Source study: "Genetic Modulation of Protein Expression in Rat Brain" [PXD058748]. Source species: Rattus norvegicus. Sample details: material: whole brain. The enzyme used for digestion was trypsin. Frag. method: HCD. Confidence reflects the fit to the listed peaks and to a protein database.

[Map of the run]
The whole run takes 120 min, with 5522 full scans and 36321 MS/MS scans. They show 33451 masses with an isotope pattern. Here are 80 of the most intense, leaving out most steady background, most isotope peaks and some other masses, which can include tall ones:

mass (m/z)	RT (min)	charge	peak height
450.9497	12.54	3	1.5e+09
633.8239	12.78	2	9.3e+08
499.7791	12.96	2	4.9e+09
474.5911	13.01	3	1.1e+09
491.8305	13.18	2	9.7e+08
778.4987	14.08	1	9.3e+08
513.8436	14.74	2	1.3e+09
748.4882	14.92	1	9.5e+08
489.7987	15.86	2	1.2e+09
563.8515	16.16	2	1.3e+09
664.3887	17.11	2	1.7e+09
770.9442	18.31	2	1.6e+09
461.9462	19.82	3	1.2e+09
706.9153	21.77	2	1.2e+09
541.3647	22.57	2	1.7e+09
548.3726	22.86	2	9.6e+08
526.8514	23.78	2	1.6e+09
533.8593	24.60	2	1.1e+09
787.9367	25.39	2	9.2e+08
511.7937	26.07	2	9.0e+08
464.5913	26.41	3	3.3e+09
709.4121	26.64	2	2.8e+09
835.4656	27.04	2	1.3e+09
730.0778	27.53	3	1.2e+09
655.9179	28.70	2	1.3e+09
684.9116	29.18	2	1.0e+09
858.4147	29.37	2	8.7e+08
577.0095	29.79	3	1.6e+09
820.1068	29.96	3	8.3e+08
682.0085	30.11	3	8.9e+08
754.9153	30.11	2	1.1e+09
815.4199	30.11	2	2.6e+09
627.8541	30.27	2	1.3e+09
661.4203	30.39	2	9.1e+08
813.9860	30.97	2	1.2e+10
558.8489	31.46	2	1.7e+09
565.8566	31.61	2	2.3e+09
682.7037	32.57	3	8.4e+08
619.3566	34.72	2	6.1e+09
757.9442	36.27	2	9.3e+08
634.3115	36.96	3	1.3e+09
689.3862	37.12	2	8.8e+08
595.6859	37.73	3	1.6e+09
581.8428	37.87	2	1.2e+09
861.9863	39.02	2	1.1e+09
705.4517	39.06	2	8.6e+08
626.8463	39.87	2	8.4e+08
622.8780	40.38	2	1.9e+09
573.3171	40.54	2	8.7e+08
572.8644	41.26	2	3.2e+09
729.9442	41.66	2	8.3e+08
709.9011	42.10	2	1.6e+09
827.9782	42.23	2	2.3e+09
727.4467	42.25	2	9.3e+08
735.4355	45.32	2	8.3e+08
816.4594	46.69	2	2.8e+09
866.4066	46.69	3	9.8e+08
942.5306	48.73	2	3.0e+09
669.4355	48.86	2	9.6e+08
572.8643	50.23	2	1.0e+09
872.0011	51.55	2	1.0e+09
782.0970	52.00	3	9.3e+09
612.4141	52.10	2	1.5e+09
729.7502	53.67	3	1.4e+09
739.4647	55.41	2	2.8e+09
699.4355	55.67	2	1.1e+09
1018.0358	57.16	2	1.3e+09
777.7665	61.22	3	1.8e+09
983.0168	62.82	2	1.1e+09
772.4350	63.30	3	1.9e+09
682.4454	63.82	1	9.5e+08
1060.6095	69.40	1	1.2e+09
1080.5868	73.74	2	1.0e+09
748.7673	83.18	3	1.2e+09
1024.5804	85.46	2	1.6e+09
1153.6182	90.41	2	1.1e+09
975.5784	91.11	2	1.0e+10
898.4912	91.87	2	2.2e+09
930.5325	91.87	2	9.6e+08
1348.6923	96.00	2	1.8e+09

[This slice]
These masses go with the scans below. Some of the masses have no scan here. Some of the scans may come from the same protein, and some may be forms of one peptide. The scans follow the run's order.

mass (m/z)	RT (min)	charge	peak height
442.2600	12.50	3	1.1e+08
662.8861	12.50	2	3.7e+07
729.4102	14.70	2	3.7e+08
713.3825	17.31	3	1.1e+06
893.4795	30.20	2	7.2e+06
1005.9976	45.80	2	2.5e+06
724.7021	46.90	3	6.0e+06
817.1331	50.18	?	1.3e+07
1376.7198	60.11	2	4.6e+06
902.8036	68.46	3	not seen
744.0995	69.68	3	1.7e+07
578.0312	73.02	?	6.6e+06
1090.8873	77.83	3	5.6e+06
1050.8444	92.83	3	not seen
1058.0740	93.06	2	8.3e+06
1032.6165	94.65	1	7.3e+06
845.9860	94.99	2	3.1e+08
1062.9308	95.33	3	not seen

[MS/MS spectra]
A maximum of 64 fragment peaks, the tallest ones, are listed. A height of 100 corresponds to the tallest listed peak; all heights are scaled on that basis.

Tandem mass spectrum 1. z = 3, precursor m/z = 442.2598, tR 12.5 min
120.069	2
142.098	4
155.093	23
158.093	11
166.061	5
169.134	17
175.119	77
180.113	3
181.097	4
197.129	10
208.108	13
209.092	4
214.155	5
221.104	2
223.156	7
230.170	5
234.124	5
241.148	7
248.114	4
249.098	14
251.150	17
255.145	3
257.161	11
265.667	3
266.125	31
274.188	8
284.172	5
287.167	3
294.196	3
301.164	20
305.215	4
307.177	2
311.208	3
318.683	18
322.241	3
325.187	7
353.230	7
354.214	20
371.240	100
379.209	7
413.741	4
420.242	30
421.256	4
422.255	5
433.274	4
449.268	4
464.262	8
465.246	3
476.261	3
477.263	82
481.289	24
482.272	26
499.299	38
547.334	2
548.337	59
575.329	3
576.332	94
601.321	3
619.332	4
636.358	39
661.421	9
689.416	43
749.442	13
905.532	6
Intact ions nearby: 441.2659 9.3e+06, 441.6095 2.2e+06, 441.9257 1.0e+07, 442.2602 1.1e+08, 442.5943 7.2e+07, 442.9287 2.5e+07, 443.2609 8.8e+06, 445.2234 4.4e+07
Potential peptides: {"[+304.2071]-DGVLHQPVR": "confident"}
Assigned peaks:
120.069	2	none
142.098	4	none
155.093	23	none
158.093	11	y1-NH3
166.061	5	none
169.134	17	internal-PV-CO
175.119	77	y1
180.113	3	none
181.097	4	none
197.129	10	internal-PV
208.108	13	none
209.092	4	none
214.155	5	none
221.104	2	none
223.156	7	internal-LH-CO
230.170	5	none
234.124	5	none
241.148	7	none
248.114	4	none
249.098	14	none
251.150	17	internal-LH
255.145	3	none
257.161	11	y2-NH3
265.667	3	none
266.125	31	internal-HQ
274.188	8	y2
284.172	5	none
287.167	3	none
294.196	3	none
301.164	20	none
305.215	4	cleaved tag
307.177	2	none
311.208	3	none
318.683	18	y5²⁺
322.241	3	none
325.187	7	internal-QPV
353.230	7	y3-H2O
354.214	20	y3-NH3
371.240	100	y3
379.209	7	internal-LHQ
413.741	4	b5²⁺
420.242	30	b1
421.256	4	none
422.255	5	none
433.274	4	none
449.268	4	a2
464.262	8	none
465.246	3	none
476.261	3	internal-LHQP
477.263	82	b2
481.289	24	y4-H2O
482.272	26	y4-NH3
499.299	38	y4
547.334	2	none
548.337	59	a3
575.329	3	none
576.332	94	b3
601.321	3	none
619.332	4	y5-NH3
636.358	39	y5
661.421	9	a4
689.416	43	b4
749.442	13	y6
905.532	6	y8

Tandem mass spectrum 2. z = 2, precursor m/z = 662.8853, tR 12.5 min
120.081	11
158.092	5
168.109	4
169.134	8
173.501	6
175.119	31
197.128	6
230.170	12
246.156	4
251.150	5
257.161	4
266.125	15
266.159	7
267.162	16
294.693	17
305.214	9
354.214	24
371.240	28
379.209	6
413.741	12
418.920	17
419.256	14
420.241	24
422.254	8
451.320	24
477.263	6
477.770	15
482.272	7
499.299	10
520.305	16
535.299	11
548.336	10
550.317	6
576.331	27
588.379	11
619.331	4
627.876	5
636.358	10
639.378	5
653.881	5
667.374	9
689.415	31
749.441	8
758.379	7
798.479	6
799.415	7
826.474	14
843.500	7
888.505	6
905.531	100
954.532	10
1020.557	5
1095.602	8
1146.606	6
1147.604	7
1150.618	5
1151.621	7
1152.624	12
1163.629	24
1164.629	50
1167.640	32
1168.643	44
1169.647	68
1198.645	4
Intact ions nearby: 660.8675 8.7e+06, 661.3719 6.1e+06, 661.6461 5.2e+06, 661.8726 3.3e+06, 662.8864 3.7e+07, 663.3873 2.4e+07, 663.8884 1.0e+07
Same neutral mass as scan 1, at another charge and at about the same time. Shared peaks include that scan's b4, b5²⁺, y1, y3, y4, y5, y6 and y8.
Potential peptides: {"[+304.2071]-DGVLHQPVR": "confident"}
Assigned peaks:
120.081	11	none
158.092	5	y1-NH3
168.109	4	none
169.134	8	internal-PV-CO
173.501	6	none
175.119	31	y1
197.128	6	internal-PV
230.170	12	none
246.156	4	none
251.150	5	internal-LH
257.161	4	y2-NH3
266.125	15	internal-HQ
266.159	7	none
267.162	16	none
294.693	17	none
305.214	9	cleaved tag
354.214	24	y3-NH3
371.240	28	y3
379.209	6	internal-LHQ
413.741	12	b5²⁺
418.920	17	none
419.256	14	none
420.241	24	b1
422.254	8	none
451.320	24	none
477.263	6	b2
477.770	15	b6²⁺
482.272	7	y4-NH3
499.299	10	y4
520.305	16	none
535.299	11	none
548.336	10	a3
550.317	6	none
576.331	27	b3
588.379	11	none
619.331	4	y5-NH3
627.876	5	none
636.358	10	y5
639.378	5	none
653.881	5	p-H2O²⁺
667.374	9	none
689.415	31	b4
749.441	8	y6
758.379	7	none
798.479	6	a5
799.415	7	none
826.474	14	b5
843.500	7	none
888.505	6	y8-NH3
905.531	100	y8
954.532	10	b6
1020.557	5	none
1095.602	8	none
1146.606	6	none
1147.604	7	none
1150.618	5	none
1151.621	7	none
1152.624	12	none
1163.629	24	none
1164.629	50	none
1167.640	32	none
1168.643	44	none
1169.647	68	none
1198.645	4	none

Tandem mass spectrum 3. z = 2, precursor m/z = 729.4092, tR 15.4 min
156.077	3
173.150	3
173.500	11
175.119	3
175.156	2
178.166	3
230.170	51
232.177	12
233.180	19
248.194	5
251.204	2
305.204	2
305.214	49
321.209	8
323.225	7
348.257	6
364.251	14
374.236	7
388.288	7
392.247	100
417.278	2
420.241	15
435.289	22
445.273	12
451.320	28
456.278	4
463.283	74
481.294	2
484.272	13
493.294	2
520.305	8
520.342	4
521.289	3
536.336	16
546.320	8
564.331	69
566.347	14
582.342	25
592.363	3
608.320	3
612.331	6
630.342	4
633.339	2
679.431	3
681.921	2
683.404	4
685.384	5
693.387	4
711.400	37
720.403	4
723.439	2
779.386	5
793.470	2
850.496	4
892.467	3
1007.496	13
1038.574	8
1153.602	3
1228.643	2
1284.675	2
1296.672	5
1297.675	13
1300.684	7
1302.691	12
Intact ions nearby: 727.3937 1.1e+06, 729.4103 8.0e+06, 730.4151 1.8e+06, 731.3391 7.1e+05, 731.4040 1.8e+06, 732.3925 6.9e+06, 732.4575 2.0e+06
Potential peptides: {"[+304.2071]-DTSGNLDK[+304.2071]": "confident"}
Assigned peaks:
156.077	3	none
173.150	3	none
173.500	11	none
175.119	3	none
175.156	2	none
178.166	3	none
230.170	51	none
232.177	12	none
233.180	19	none
248.194	5	none
251.204	2	none
305.204	2	none
305.214	49	cleaved tag
321.209	8	none
323.225	7	none
348.257	6	none
364.251	14	none
374.236	7	none
388.288	7	none
392.247	100	a1
417.278	2	none
420.241	15	b1
435.289	22	none
445.273	12	none
451.320	28	y1
456.278	4	none
463.283	74	none
481.294	2	none
484.272	13	none
493.294	2	a2
520.305	8	none
520.342	4	none
521.289	3	b2
536.336	16	none
546.320	8	none
564.331	69	none
566.347	14	y2
582.342	25	none
592.363	3	none
608.320	3	b3
612.331	6	none
630.342	4	none
633.339	2	none
679.431	3	y3
681.921	2	none
683.404	4	none
685.384	5	none
693.387	4	none
711.400	37	none
720.403	4	p-H2O²⁺
723.439	2	none
779.386	5	b5
793.470	2	y4
850.496	4	y5
892.467	3	b6
1007.496	13	b7
1038.574	8	y7
1153.602	3	none
1228.643	2	none
1284.675	2	none
1296.672	5	none
1297.675	13	none
1300.684	7	none
1302.691	12	none

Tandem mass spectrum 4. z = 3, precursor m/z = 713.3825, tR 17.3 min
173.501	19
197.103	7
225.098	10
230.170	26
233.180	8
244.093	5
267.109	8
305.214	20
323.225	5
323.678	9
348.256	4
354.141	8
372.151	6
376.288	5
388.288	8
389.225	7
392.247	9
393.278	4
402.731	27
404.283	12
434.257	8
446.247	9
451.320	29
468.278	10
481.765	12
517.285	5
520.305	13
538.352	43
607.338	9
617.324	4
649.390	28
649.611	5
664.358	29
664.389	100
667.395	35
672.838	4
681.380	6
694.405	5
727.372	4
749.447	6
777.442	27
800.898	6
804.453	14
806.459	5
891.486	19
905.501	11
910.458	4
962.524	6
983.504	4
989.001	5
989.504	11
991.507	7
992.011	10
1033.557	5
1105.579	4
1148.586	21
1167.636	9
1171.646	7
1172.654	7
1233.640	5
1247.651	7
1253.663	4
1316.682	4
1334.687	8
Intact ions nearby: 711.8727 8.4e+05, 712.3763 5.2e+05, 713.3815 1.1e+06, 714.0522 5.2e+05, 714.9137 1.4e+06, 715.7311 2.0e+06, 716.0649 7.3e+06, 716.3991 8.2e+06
Potential peptides: {"[+304.2071]-SQSGLQGADVSHESK[+304.2071]": "confident"}
Assigned peaks:
173.501	19	none
197.103	7	internal-SH-CO
225.098	10	internal-SH
230.170	26	none
233.180	8	none
244.093	5	internal-GAD
267.109	8	internal-HE
305.214	20	cleaved tag
323.225	5	none
323.678	9	none
348.256	4	none
354.141	8	internal-SHE
372.151	6	internal-QGAD
376.288	5	none
388.288	8	none
389.225	7	none
392.247	9	b1
393.278	4	none
402.731	27	y4²⁺
404.283	12	none
434.257	8	none
446.247	9	y5²⁺
451.320	29	y1
468.278	10	none
481.765	12	none
517.285	5	none
520.305	13	b2
538.352	43	y2
607.338	9	b3
617.324	4	y9²⁺
649.390	28	y3-H2O
649.611	5	none
664.358	29	b4
664.389	100	none
667.395	35	y3
672.838	4	y10-NH3²⁺
681.380	6	none
694.405	5	none
727.372	4	b12-H2O²⁺
749.447	6	a5
777.442	27	b5
800.898	6	b13²⁺
804.453	14	y4
806.459	5	none
891.486	19	y5
905.501	11	b6
910.458	4	none
962.524	6	b7
983.504	4	none
989.001	5	none
989.504	11	none
991.507	7	none
992.011	10	none
1033.557	5	b8
1105.579	4	y7
1148.586	21	b9
1167.636	9	none
1171.646	7	none
1172.654	7	none
1233.640	5	y9
1247.651	7	b10
1253.663	4	none
1316.682	4	b11-H2O
1334.687	8	b11

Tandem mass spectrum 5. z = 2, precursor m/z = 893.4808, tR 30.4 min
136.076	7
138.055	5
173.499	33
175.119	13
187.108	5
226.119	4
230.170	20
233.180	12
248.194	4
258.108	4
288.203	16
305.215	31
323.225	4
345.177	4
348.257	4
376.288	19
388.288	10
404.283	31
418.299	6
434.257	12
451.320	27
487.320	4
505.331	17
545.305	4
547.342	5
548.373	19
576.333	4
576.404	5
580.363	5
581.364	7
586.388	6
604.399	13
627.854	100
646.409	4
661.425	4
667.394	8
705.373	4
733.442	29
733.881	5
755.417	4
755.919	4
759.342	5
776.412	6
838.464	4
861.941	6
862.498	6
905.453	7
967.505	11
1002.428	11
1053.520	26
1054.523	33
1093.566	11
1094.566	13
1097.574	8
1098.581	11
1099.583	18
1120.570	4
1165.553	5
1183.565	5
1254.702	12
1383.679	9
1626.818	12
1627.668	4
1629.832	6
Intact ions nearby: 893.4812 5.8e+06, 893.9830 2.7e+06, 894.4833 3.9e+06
Potential peptides: {"[+304.2071]-VTVEPC[+57.0215]ESEK[+304.2071]": "confident"}
Assigned peaks:
136.076	7	none
138.055	5	none
173.499	33	none
175.119	13	none
187.108	5	none
226.119	4	none
230.170	20	none
233.180	12	none
248.194	4	none
258.108	4	none
288.203	16	none
305.215	31	cleaved tag
323.225	4	none
345.177	4	none
348.257	4	none
376.288	19	a1
388.288	10	none
404.283	31	b1
418.299	6	none
434.257	12	none
451.320	27	y1
487.320	4	b2-H2O
505.331	17	b2
545.305	4	none
547.342	5	none
548.373	19	none
576.333	4	none
576.404	5	a3
580.363	5	y2
581.364	7	none
586.388	6	b3-H2O
604.399	13	b3
627.854	100	none
646.409	4	none
661.425	4	none
667.394	8	y3
705.373	4	none
733.442	29	b4
733.881	5	none
755.417	4	none
755.919	4	none
759.342	5	none
776.412	6	none
838.464	4	none
861.941	6	none
862.498	6	none
905.453	7	none
967.505	11	none
1002.428	11	none
1053.520	26	y6
1054.523	33	y6 iso1
1093.566	11	none
1094.566	13	none
1097.574	8	none
1098.581	11	none
1099.583	18	none
1120.570	4	none
1165.553	5	none
1183.565	5	none
1254.702	12	none
1383.679	9	none
1626.818	12	none
1627.668	4	none
1629.832	6	none

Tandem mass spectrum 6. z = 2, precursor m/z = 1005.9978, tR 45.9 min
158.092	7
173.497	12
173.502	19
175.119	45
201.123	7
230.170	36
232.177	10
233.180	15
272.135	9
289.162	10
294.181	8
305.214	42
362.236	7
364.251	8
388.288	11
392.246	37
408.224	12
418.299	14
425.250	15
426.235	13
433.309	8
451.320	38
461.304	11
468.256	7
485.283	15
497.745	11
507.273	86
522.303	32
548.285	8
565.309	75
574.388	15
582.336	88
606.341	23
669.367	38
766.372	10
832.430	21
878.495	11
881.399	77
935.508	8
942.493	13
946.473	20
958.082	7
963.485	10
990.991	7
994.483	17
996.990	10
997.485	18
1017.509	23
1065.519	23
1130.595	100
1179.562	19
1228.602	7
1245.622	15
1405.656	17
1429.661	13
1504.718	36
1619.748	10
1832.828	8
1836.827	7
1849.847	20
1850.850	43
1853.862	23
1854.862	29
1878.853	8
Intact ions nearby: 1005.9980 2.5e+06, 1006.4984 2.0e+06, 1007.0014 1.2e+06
Potential peptides: {"[+304.2071]-SDVC[+57.0215]DLANYSPPVNR": "confident"}
Assigned peaks:
158.092	7	y1-NH3
173.497	12	none
173.502	19	none
175.119	45	y1
201.123	7	none
230.170	36	none
232.177	10	none
233.180	15	none
272.135	9	y2-NH3
289.162	10	y2
294.181	8	internal-PPV
305.214	42	cleaved tag
362.236	7	none
364.251	8	a1
388.288	11	none
392.246	37	b1
408.224	12	internal-PPVN
418.299	14	none
425.250	15	none
426.235	13	none
433.309	8	none
451.320	38	none
461.304	11	none
468.256	7	y4-NH3
485.283	15	y4
497.745	11	none
507.273	86	b2
522.303	32	none
548.285	8	none
565.309	75	y5-NH3
574.388	15	none
582.336	88	y5
606.341	23	b3
669.367	38	y6
766.372	10	b4
832.430	21	y7
878.495	11	none
881.399	77	b5
935.508	8	none
942.493	13	none
946.473	20	y8
958.082	7	none
963.485	10	none
990.991	7	none
994.483	17	b6
996.990	10	p-H2O²⁺
997.485	18	p-NH3²⁺
1017.509	23	y9
1065.519	23	b7
1130.595	100	y10
1179.562	19	b8
1228.602	7	y11-NH3
1245.622	15	y11
1405.656	17	y12
1429.661	13	b10
1504.718	36	y13
1619.748	10	y14
1832.828	8	none
1836.827	7	none
1849.847	20	none
1850.850	43	none
1853.862	23	none
1854.862	29	none
1878.853	8	none

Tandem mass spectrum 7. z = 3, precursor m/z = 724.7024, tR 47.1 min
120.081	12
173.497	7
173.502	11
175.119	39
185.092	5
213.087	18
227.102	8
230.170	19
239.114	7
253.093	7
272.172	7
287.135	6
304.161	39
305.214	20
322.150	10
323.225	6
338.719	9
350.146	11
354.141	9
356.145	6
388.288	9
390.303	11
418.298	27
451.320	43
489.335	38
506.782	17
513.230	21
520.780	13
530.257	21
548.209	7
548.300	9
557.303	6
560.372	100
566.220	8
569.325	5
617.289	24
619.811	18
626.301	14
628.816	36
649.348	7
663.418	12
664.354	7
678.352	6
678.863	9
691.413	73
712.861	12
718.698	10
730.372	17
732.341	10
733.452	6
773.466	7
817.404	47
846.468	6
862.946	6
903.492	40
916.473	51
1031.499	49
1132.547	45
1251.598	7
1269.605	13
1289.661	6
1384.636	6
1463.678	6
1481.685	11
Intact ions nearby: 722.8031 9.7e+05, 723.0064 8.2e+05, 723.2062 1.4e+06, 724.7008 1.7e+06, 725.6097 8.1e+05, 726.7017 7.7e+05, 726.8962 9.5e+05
Potential peptides: {"[+304.2071]-LAAMPDHTDVSLSPEER": "confident"}
Assigned peaks:
120.081	12	none
173.497	7	none
173.502	11	none
175.119	39	y1
185.092	5	internal-SP
213.087	18	internal-PD
227.102	8	internal-PE
230.170	19	none
239.114	7	internal-HT
253.093	7	internal-DH
272.172	7	none
287.135	6	y2-NH3
304.161	39	y2
305.214	20	cleaved tag
322.150	10	none
323.225	6	none
338.719	9	none
350.146	11	internal-PDH
354.141	9	internal-DHT
356.145	6	internal-PEE
388.288	9	none
390.303	11	a1
418.298	27	b1
451.320	43	none
489.335	38	b2
506.782	17	none
513.230	21	y4-NH3
520.780	13	b7²⁺
530.257	21	y4
548.209	7	none
548.300	9	none
557.303	6	none
560.372	100	b3
566.220	8	internal-PDHTD
569.325	5	none
617.289	24	y5
619.811	18	b9-H2O²⁺
626.301	14	y11-H2O²⁺
628.816	36	b9²⁺
649.348	7	none
663.418	12	a4
664.354	7	none
678.352	6	b10²⁺
678.863	9	none
691.413	73	b4
712.861	12	b11-H2O²⁺
718.698	10	p-H2O³⁺
730.372	17	y6
732.341	10	y13-H2O²⁺
733.452	6	none
773.466	7	none
817.404	47	y7
846.468	6	none
862.946	6	none
903.492	40	b6
916.473	51	y8
1031.499	49	y9
1132.547	45	y10
1251.598	7	y11-H2O
1269.605	13	y11
1289.661	6	none
1384.636	6	y12
1463.678	6	y13-H2O
1481.685	11	y13

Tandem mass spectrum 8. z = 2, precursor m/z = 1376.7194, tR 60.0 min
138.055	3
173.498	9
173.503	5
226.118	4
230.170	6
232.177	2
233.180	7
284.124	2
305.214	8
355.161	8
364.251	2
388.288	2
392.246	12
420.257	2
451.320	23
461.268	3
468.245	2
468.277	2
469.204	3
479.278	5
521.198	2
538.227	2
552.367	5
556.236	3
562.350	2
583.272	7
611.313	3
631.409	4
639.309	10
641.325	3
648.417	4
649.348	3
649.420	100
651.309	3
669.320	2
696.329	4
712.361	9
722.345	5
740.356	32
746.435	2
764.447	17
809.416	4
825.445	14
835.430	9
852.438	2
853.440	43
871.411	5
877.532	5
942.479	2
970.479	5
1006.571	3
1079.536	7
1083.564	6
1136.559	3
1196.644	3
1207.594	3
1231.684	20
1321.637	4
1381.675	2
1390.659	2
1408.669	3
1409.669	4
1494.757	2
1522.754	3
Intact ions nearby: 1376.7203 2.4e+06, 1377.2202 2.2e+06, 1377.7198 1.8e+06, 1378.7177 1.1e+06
Potential peptides: {"[+304.2071]-SSC[+57.0215]TLPEGANSLPQEIDPTK[+304.2071]": "confident"}
Assigned peaks:
138.055	3	none
173.498	9	none
173.503	5	none
226.118	4	internal-PQ
230.170	6	none
232.177	2	none
233.180	7	none
284.124	2	internal-PEG
305.214	8	cleaved tag
355.161	8	internal-PQE
364.251	2	a1
388.288	2	none
392.246	12	b1
420.257	2	none
451.320	23	y1
461.268	3	b2-H2O
468.245	2	internal-LPQE
468.277	2	none
469.204	3	internal-PEGAN
479.278	5	b2
521.198	2	none
538.227	2	none
552.367	5	y2
556.236	3	internal-PEGANS
562.350	2	none
583.272	7	internal-PQEID
611.313	3	a3
631.409	4	y3-H2O
639.309	10	b3
641.325	3	none
648.417	4	none
649.348	3	none
649.420	100	y3
651.309	3	none
669.320	2	none
696.329	4	none
712.361	9	a4
722.345	5	b4-H2O
740.356	32	b4
746.435	2	y4-H2O
764.447	17	y4
809.416	4	none
825.445	14	a5
835.430	9	b5-H2O
852.438	2	none
853.440	43	b5
871.411	5	none
877.532	5	y5
942.479	2	none
970.479	5	none
1006.571	3	y6
1079.536	7	b7
1083.564	6	none
1136.559	3	b8
1196.644	3	none
1207.594	3	b9
1231.684	20	y8
1321.637	4	b10
1381.675	2	none
1390.659	2	b11-H2O
1408.669	3	b11
1409.669	4	b11 iso1
1494.757	2	none
1522.754	3	none

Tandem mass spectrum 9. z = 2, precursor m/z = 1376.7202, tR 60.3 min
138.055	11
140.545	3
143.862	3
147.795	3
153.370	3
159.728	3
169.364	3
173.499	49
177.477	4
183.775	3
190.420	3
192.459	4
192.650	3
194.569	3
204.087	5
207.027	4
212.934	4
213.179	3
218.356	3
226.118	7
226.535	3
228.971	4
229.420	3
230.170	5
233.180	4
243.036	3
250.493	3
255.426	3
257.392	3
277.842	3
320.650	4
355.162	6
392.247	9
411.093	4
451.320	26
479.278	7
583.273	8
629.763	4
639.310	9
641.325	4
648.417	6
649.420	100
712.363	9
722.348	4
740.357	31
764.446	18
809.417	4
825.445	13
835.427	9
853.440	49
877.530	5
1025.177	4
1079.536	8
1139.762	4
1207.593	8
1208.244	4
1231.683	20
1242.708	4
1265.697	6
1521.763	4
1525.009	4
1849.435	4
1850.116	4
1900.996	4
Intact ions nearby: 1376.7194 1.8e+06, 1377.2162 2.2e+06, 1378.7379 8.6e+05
The same precursor as scan 8 and at about the same time. The peaks in common include scan 8's b5, b7, b9, y1, y3, y4, y5 and y8.
Potential peptides: {"[+304.2071]-SSC[+57.0215]TLPEGANSLPQEIDPTK[+304.2071]": "confident"}
Assigned peaks:
138.055	11	none
140.545	3	none
143.862	3	none
147.795	3	none
153.370	3	none
159.728	3	none
169.364	3	none
173.499	49	none
177.477	4	none
183.775	3	none
190.420	3	none
192.459	4	none
192.650	3	none
194.569	3	none
204.087	5	none
207.027	4	none
212.934	4	none
213.179	3	none
218.356	3	none
226.118	7	internal-PQ
226.535	3	none
228.971	4	none
229.420	3	none
230.170	5	none
233.180	4	none
243.036	3	none
250.493	3	none
255.426	3	none
257.392	3	none
277.842	3	none
320.650	4	none
355.162	6	internal-PQE
392.247	9	b1
411.093	4	none
451.320	26	y1
479.278	7	b2
583.273	8	internal-PQEID
629.763	4	none
639.310	9	b3
641.325	4	none
648.417	6	none
649.420	100	y3
712.363	9	a4
722.348	4	b4-H2O
740.357	31	b4
764.446	18	y4
809.417	4	none
825.445	13	a5
835.427	9	b5-H2O
853.440	49	b5
877.530	5	y5
1025.177	4	none
1079.536	8	b7
1139.762	4	none
1207.593	8	b9
1208.244	4	none
1231.683	20	y8
1242.708	4	none
1265.697	6	none
1521.763	4	b12
1525.009	4	none
1849.435	4	none
1850.116	4	none
1900.996	4	none

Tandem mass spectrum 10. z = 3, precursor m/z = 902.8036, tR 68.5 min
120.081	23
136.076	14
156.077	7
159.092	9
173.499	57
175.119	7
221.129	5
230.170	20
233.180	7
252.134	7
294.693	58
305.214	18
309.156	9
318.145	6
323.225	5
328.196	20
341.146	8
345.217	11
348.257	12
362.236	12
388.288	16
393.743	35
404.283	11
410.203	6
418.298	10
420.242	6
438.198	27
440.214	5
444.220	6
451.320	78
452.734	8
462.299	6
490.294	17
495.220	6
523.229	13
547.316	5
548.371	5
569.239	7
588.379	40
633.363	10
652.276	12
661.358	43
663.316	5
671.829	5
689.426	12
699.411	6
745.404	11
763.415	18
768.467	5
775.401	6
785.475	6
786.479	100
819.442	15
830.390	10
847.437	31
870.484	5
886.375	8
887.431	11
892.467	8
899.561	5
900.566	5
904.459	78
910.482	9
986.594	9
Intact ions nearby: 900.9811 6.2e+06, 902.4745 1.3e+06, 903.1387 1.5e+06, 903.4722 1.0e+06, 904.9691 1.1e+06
Potential peptides: {"[+304.2071]-GQGNWGPPGGEMTFSIPTHK[+304.2071]": "confident"}
Assigned peaks:
120.081	23	F immonium
136.076	14	none
156.077	7	none
159.092	9	W immonium
173.499	57	none
175.119	7	none
221.129	5	none
230.170	20	none
233.180	7	none
252.134	7	internal-GPP
294.693	58	y2²⁺
305.214	18	cleaved tag
309.156	9	internal-GPPG
318.145	6	none
323.225	5	none
328.196	20	none
341.146	8	internal-PGGE
345.217	11	y3²⁺
348.257	12	none
362.236	12	b1
388.288	16	none
393.743	35	y4²⁺
404.283	11	none
410.203	6	none
418.298	10	none
420.242	6	none
438.198	27	internal-PPGGE
440.214	5	none
444.220	6	none
451.320	78	y1
452.734	8	none
462.299	6	a2
490.294	17	b2
495.220	6	none
523.229	13	none
547.316	5	b3
548.371	5	none
569.239	7	internal-PPGGEM
588.379	40	y2
633.363	10	a4
652.276	12	none
661.358	43	b4
663.316	5	none
671.829	5	none
689.426	12	y3
699.411	6	none
745.404	11	none
763.415	18	none
768.467	5	y4-H2O
775.401	6	none
785.475	6	none
786.479	100	y4
819.442	15	a5
830.390	10	none
847.437	31	b5
870.484	5	none
886.375	8	none
887.431	11	b6-NH3
892.467	8	none
899.561	5	y5
900.566	5	y5 iso1
904.459	78	b6
910.482	9	none
986.594	9	y6

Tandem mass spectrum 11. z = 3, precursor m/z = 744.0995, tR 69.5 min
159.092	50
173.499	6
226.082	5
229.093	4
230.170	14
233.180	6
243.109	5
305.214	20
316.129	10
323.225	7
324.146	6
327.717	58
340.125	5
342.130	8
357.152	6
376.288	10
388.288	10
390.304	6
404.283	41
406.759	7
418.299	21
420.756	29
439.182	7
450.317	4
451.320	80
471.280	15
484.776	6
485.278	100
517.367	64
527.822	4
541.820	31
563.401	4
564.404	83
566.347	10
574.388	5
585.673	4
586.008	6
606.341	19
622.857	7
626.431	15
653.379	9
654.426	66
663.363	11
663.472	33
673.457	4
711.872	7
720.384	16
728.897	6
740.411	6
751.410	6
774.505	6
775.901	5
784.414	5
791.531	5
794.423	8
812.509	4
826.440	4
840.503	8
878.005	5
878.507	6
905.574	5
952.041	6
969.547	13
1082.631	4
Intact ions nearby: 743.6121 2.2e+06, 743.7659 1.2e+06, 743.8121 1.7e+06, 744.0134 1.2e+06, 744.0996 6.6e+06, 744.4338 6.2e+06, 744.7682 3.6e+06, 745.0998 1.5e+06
Potential peptides: {"[+304.2071]-VIHWELENNQVLK[+304.2071]": "confident"}
Assigned peaks:
159.092	50	W immonium
173.499	6	none
226.082	5	none
229.093	4	internal-NN
230.170	14	none
233.180	6	none
243.109	5	internal-NQ
305.214	20	cleaved tag
316.129	10	internal-WE
323.225	7	none
324.146	6	internal-HW
327.717	58	b3²⁺
340.125	5	none
342.130	8	none
357.152	6	internal-NNQ
376.288	10	a1
388.288	10	none
390.304	6	none
404.283	41	b1
406.759	7	none
418.299	21	none
420.756	29	b4²⁺
439.182	7	none
450.317	4	none
451.320	80	y1
471.280	15	none
484.776	6	none
485.278	100	b5²⁺
517.367	64	b2
527.822	4	none
541.820	31	b6²⁺
563.401	4	none
564.404	83	y2
566.347	10	none
574.388	5	none
585.673	4	none
586.008	6	none
606.341	19	b7²⁺
622.857	7	y8-NH3²⁺
626.431	15	a3
653.379	9	none
654.426	66	b3
663.363	11	b8²⁺
663.472	33	y3
673.457	4	none
711.872	7	b9-NH3²⁺
720.384	16	b9²⁺
728.897	6	none
740.411	6	none
751.410	6	none
774.505	6	y4-NH3
775.901	5	b10-NH3²⁺
784.414	5	b10²⁺
791.531	5	y4
794.423	8	none
812.509	4	a4
826.440	4	none
840.503	8	b4
878.005	5	none
878.507	6	none
905.574	5	y5
952.041	6	none
969.547	13	b5
1082.631	4	b6

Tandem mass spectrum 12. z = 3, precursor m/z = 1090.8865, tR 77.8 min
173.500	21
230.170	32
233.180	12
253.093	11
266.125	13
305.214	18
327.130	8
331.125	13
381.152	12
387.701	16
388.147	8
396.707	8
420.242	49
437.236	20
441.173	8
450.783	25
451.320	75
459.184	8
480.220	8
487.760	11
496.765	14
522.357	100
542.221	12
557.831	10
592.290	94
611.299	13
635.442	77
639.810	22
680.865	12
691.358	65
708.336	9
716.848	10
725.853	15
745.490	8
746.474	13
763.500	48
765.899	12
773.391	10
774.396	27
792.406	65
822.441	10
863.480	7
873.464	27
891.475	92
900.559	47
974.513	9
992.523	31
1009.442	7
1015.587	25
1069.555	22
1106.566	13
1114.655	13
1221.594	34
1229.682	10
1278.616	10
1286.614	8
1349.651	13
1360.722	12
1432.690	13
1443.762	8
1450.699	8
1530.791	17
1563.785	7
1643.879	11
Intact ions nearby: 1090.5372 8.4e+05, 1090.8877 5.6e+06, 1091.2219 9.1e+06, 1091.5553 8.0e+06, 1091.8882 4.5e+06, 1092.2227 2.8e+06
Potential peptides: {"[+304.2071]-DGDVTVTNDGATILSM[+15.9949]MDVDHQIAK[+304.2071]": "probable"}
Assigned peaks:
173.500	21	none
230.170	32	none
233.180	12	none
253.093	11	internal-DH
266.125	13	internal-HQ
305.214	18	cleaved tag
327.130	8	none
331.125	13	internal-TND
381.152	12	internal-DHQ
387.701	16	none
388.147	8	internal-TNDG
396.707	8	none
420.242	49	b1
437.236	20	none
441.173	8	none
450.783	25	y5²⁺
451.320	75	y1
459.184	8	none
480.220	8	internal-VDHQ
487.760	11	none
496.765	14	none
522.357	100	y2
542.221	12	none
557.831	10	y7²⁺
592.290	94	b3
611.299	13	none
635.442	77	y3
639.810	22	none
680.865	12	y9²⁺
691.358	65	b4
708.336	9	none
716.848	10	none
725.853	15	none
745.490	8	y4-H2O
746.474	13	y4-NH3
763.500	48	y4
765.899	12	none
773.391	10	none
774.396	27	b5-H2O
792.406	65	b5
822.441	10	none
863.480	7	a6
873.464	27	b6-H2O
891.475	92	b6
900.559	47	y5
974.513	9	b7-H2O
992.523	31	b7
1009.442	7	none
1015.587	25	y6
1069.555	22	p-CH4SO³⁺
1106.566	13	b8
1114.655	13	y7
1221.594	34	b9
1229.682	10	y8
1278.616	10	b10
1286.614	8	none
1349.651	13	b11
1360.722	12	y9
1432.690	13	b12-H2O
1443.762	8	y10-CH4SO
1450.699	8	b12
1530.791	17	y11-CH4SO
1563.785	7	b13
1643.879	11	y12-CH4SO

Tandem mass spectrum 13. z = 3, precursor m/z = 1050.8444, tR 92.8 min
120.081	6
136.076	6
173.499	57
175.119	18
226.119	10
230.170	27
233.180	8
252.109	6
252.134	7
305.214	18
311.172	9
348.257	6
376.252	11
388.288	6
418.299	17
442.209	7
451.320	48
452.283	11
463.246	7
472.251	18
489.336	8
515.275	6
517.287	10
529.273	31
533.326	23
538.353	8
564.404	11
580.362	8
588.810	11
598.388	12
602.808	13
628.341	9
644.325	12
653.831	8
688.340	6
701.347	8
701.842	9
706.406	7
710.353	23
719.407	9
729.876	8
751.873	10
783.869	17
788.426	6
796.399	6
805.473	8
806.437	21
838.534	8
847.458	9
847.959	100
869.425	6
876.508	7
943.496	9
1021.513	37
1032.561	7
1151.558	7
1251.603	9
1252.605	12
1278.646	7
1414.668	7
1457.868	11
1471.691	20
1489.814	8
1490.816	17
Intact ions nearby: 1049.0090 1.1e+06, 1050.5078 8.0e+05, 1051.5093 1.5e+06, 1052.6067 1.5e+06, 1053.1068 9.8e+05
Potential peptides: {"[+304.2071]-LDWSHNFTNM[+15.9949]LGYTEPQFTELMR": "probable"}
Assigned peaks:
120.081	6	F immonium
136.076	6	Y immonium
173.499	57	none
175.119	18	y1
226.119	10	none
230.170	27	none
233.180	8	none
252.109	6	none
252.134	7	none
305.214	18	cleaved tag
311.172	9	none
348.257	6	none
376.252	11	none
388.288	6	none
418.299	17	b1
442.209	7	none
451.320	48	none
452.283	11	none
463.246	7	b5-H2O²⁺
472.251	18	b5²⁺
489.336	8	none
515.275	6	none
517.287	10	none
529.273	31	b6²⁺
533.326	23	b2
538.353	8	none
564.404	11	none
580.362	8	none
588.810	11	none
598.388	12	none
602.808	13	b7²⁺
628.341	9	none
644.325	12	b8-H2O²⁺
653.831	8	none
688.340	6	none
701.347	8	b9-H2O²⁺
701.842	9	b9-NH3²⁺
706.406	7	none
710.353	23	b9²⁺
719.407	9	b3
729.876	8	none
751.873	10	none
783.869	17	b10²⁺
788.426	6	b4-H2O
796.399	6	y6
805.473	8	none
806.437	21	b4
838.534	8	none
847.458	9	none
847.959	100	none
869.425	6	none
876.508	7	none
943.496	9	b5
1021.513	37	y8
1032.561	7	none
1151.558	7	none
1251.603	9	y10
1252.605	12	y10 iso1
1278.646	7	none
1414.668	7	y11
1457.868	11	none
1471.691	20	y12
1489.814	8	none
1490.816	17	none

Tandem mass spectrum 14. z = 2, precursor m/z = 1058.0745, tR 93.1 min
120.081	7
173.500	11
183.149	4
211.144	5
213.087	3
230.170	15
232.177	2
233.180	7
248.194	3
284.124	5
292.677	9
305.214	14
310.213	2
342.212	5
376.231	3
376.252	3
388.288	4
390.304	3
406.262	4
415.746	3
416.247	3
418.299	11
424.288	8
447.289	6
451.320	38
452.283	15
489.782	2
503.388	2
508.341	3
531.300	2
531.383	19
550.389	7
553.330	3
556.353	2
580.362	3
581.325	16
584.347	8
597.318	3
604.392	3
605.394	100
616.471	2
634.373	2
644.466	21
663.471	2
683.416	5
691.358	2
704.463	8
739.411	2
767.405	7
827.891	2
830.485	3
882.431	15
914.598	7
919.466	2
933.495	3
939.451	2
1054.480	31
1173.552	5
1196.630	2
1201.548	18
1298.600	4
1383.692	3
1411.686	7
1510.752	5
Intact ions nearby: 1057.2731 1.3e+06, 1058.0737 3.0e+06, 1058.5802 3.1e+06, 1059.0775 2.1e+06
Potential peptides: {"[+304.2071]-FEWDGDFPLVPGK[+304.2071]": "confident"}
Assigned peaks:
120.081	7	F immonium
173.500	11	none
183.149	4	internal-PL-CO
211.144	5	internal-PL
213.087	3	none
230.170	15	none
232.177	2	none
233.180	7	none
248.194	3	none
284.124	5	none
292.677	9	none
305.214	14	cleaved tag
310.213	2	internal-PLV
342.212	5	none
376.231	3	none
376.252	3	none
388.288	4	none
390.304	3	none
406.262	4	none
415.746	3	none
416.247	3	none
418.299	11	none
424.288	8	a1
447.289	6	none
451.320	38	y1
452.283	15	b1
489.782	2	none
503.388	2	none
508.341	3	y2
531.300	2	none
531.383	19	none
550.389	7	none
553.330	3	a2
556.353	2	none
580.362	3	none
581.325	16	b2
584.347	8	none
597.318	3	none
604.392	3	none
605.394	100	y3
616.471	2	none
634.373	2	none
644.466	21	none
663.471	2	none
683.416	5	none
691.358	2	none
704.463	8	y4
739.411	2	a3
767.405	7	b3
827.891	2	none
830.485	3	none
882.431	15	b4
914.598	7	y6
919.466	2	none
933.495	3	none
939.451	2	b5
1054.480	31	b6
1173.552	5	a7
1196.630	2	none
1201.548	18	b7
1298.600	4	b8
1383.692	3	a9
1411.686	7	b9
1510.752	5	b10

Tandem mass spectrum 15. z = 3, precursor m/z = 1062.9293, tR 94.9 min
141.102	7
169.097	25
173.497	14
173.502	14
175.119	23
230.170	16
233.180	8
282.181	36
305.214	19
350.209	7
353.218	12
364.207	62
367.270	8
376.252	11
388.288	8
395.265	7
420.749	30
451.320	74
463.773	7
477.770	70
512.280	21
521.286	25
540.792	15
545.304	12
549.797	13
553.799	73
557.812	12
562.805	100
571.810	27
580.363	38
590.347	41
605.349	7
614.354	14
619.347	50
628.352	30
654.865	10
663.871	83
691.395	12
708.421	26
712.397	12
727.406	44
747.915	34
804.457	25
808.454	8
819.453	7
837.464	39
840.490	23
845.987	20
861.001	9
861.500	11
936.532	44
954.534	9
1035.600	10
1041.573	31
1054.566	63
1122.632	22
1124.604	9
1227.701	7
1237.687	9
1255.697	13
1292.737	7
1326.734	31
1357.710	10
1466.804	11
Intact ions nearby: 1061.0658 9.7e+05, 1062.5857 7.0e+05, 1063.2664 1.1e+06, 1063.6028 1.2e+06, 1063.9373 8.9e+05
Potential peptides: {"[+304.2071]-AVDHINSTIAPALISSGLSVVEQEK[+304.2071]": "confident"}
Assigned peaks:
141.102	7	internal-AP-CO
169.097	25	internal-AP
173.497	14	none
173.502	14	none
175.119	23	none
230.170	16	none
233.180	8	none
282.181	36	internal-IAP
305.214	19	cleaved tag
350.209	7	none
353.218	12	internal-IAPA
364.207	62	b4²⁺
367.270	8	none
376.252	11	b1
388.288	8	none
395.265	7	internal-PALI
420.749	30	b5²⁺
451.320	74	y1
463.773	7	none
477.770	70	b6²⁺
512.280	21	b7-H2O²⁺
521.286	25	b7²⁺
540.792	15	none
545.304	12	none
549.797	13	none
553.799	73	none
557.812	12	none
562.805	100	b8-H2O²⁺
571.810	27	b8²⁺
580.363	38	y2
590.347	41	b3
605.349	7	none
614.354	14	none
619.347	50	b9-H2O²⁺
628.352	30	b9²⁺
654.865	10	b10-H2O²⁺
663.871	83	b10²⁺
691.395	12	y3-NH3
708.421	26	y3
712.397	12	b11²⁺
727.406	44	b4
747.915	34	b12²⁺
804.457	25	b13²⁺
808.454	8	none
819.453	7	y4-H2O
837.464	39	y4
840.490	23	b5
845.987	20	none
861.001	9	b14²⁺
861.500	11	b14²⁺ iso1
936.532	44	y5
954.534	9	b6
1035.600	10	y6
1041.573	31	b7
1054.566	63	none
1122.632	22	y7
1124.604	9	b8-H2O
1227.701	7	a9
1237.687	9	b9-H2O
1255.697	13	b9
1292.737	7	y9
1326.734	31	b10
1357.710	10	none
1466.804	11	y11

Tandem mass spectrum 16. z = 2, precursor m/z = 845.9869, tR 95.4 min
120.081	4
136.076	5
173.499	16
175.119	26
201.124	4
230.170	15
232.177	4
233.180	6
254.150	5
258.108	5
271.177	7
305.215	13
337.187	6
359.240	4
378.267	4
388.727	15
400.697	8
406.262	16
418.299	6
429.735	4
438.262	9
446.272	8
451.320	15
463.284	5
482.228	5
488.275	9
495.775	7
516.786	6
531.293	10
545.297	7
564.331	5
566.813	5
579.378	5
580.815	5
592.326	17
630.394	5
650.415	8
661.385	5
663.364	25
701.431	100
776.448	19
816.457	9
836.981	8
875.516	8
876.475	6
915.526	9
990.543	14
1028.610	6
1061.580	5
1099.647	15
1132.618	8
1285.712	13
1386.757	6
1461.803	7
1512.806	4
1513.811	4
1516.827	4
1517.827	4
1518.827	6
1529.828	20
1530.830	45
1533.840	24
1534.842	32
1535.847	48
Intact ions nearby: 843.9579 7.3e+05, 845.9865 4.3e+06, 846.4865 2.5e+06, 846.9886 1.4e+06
Potential peptides: {"[+304.2071]-TGEAIVDAALSALR": "confident"}
Assigned peaks:
120.081	4	none
136.076	5	none
173.499	16	none
175.119	26	y1
201.124	4	internal-LS
230.170	15	none
232.177	4	none
233.180	6	none
254.150	5	none
258.108	5	internal-GEA
271.177	7	y2-NH3
305.215	13	cleaved tag
337.187	6	none
359.240	4	y3
378.267	4	a1
388.727	15	none
400.697	8	none
406.262	16	b1
418.299	6	none
429.735	4	none
438.262	9	none
446.272	8	y4
451.320	15	none
463.284	5	b2
482.228	5	none
488.275	9	none
495.775	7	none
516.786	6	none
531.293	10	none
545.297	7	none
564.331	5	a3
566.813	5	none
579.378	5	none
580.815	5	none
592.326	17	b3
630.394	5	y6
650.415	8	none
661.385	5	none
663.364	25	b4
701.431	100	y7
776.448	19	b5
816.457	9	y8
836.981	8	p-H2O²⁺
875.516	8	b6
876.475	6	none
915.526	9	y9
990.543	14	b7
1028.610	6	y10
1061.580	5	b8
1099.647	15	y11
1132.618	8	b9
1285.712	13	y13
1386.757	6	none
1461.803	7	none
1512.806	4	none
1513.811	4	none
1516.827	4	none
1517.827	4	none
1518.827	6	none
1529.828	20	none
1530.830	45	none
1533.840	24	none
1534.842	32	none
1535.847	48	none

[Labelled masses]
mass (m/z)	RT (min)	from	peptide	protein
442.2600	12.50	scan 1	[+304.2071]-DGVLHQPVR	Elp2
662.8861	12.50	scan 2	[+304.2071]-DGVLHQPVR	Elp2
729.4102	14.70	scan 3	[+304.2071]-DTSGNLDK[+304.2071]	Dock9
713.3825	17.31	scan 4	[+304.2071]-SQSGLQGADVSHESK[+304.2071]	Akap9
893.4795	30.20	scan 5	[+304.2071]-VTVEPC[+57.0215]ESEK[+304.2071]	Akap9
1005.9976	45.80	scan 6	[+304.2071]-SDVC[+57.0215]DLANYSPPVNR	Stambpl1
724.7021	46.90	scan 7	[+304.2071]-LAAMPDHTDVSLSPEER	Stambpl1
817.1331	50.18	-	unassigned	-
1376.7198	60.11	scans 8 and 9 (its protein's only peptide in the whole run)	[+304.2071]-SSC[+57.0215]TLPEGANSLPQEIDPTK[+304.2071]	Tm9sf4 (rests on one peptide)
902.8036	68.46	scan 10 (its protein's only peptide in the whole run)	[+304.2071]-GQGNWGPPGGEMTFSIPTHK[+304.2071]	Khsrp (rests on one peptide)
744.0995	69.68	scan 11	[+304.2071]-VIHWELENNQVLK[+304.2071]	Elp2
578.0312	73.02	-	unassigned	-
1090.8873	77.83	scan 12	[+304.2071]-DGDVTVTNDGATILSM[+15.9949]MDVDHQIAK[+304.2071]	Cct5
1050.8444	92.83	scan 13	[+304.2071]-LDWSHNFTNM[+15.9949]LGYTEPQFTELMR	Citrate synthase (A6KSC0)
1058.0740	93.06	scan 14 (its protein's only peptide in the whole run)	[+304.2071]-FEWDGDFPLVPGK[+304.2071]	Aatk (rests on one peptide)
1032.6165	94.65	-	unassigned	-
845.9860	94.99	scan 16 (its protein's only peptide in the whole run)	[+304.2071]-TGEAIVDAALSALR	Pdia6 (rests on one peptide)
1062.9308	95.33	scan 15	[+304.2071]-AVDHINSTIAPALISSGLSVVEQEK[+304.2071]	Eno2

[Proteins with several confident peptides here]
- Scans 1, 2 and 11: 2 peptides of Elongator complex protein 2 (Elp2, Q496Z0). These scans cover residues 87-99 and 297-305 of its 821 residues.
- Scans 4 and 5: 2 peptides of A-kinase anchoring protein 9 (Akap9, A0A0G2K548). These scans cover residues 1051-1060 and 1272-1286 of its 3847 residues.
- Scans 6 and 7: 2 peptides of AMSH-like protease (Stambpl1, M0RA63). These scans cover residues 26-42 and 246-260 of its 449 residues.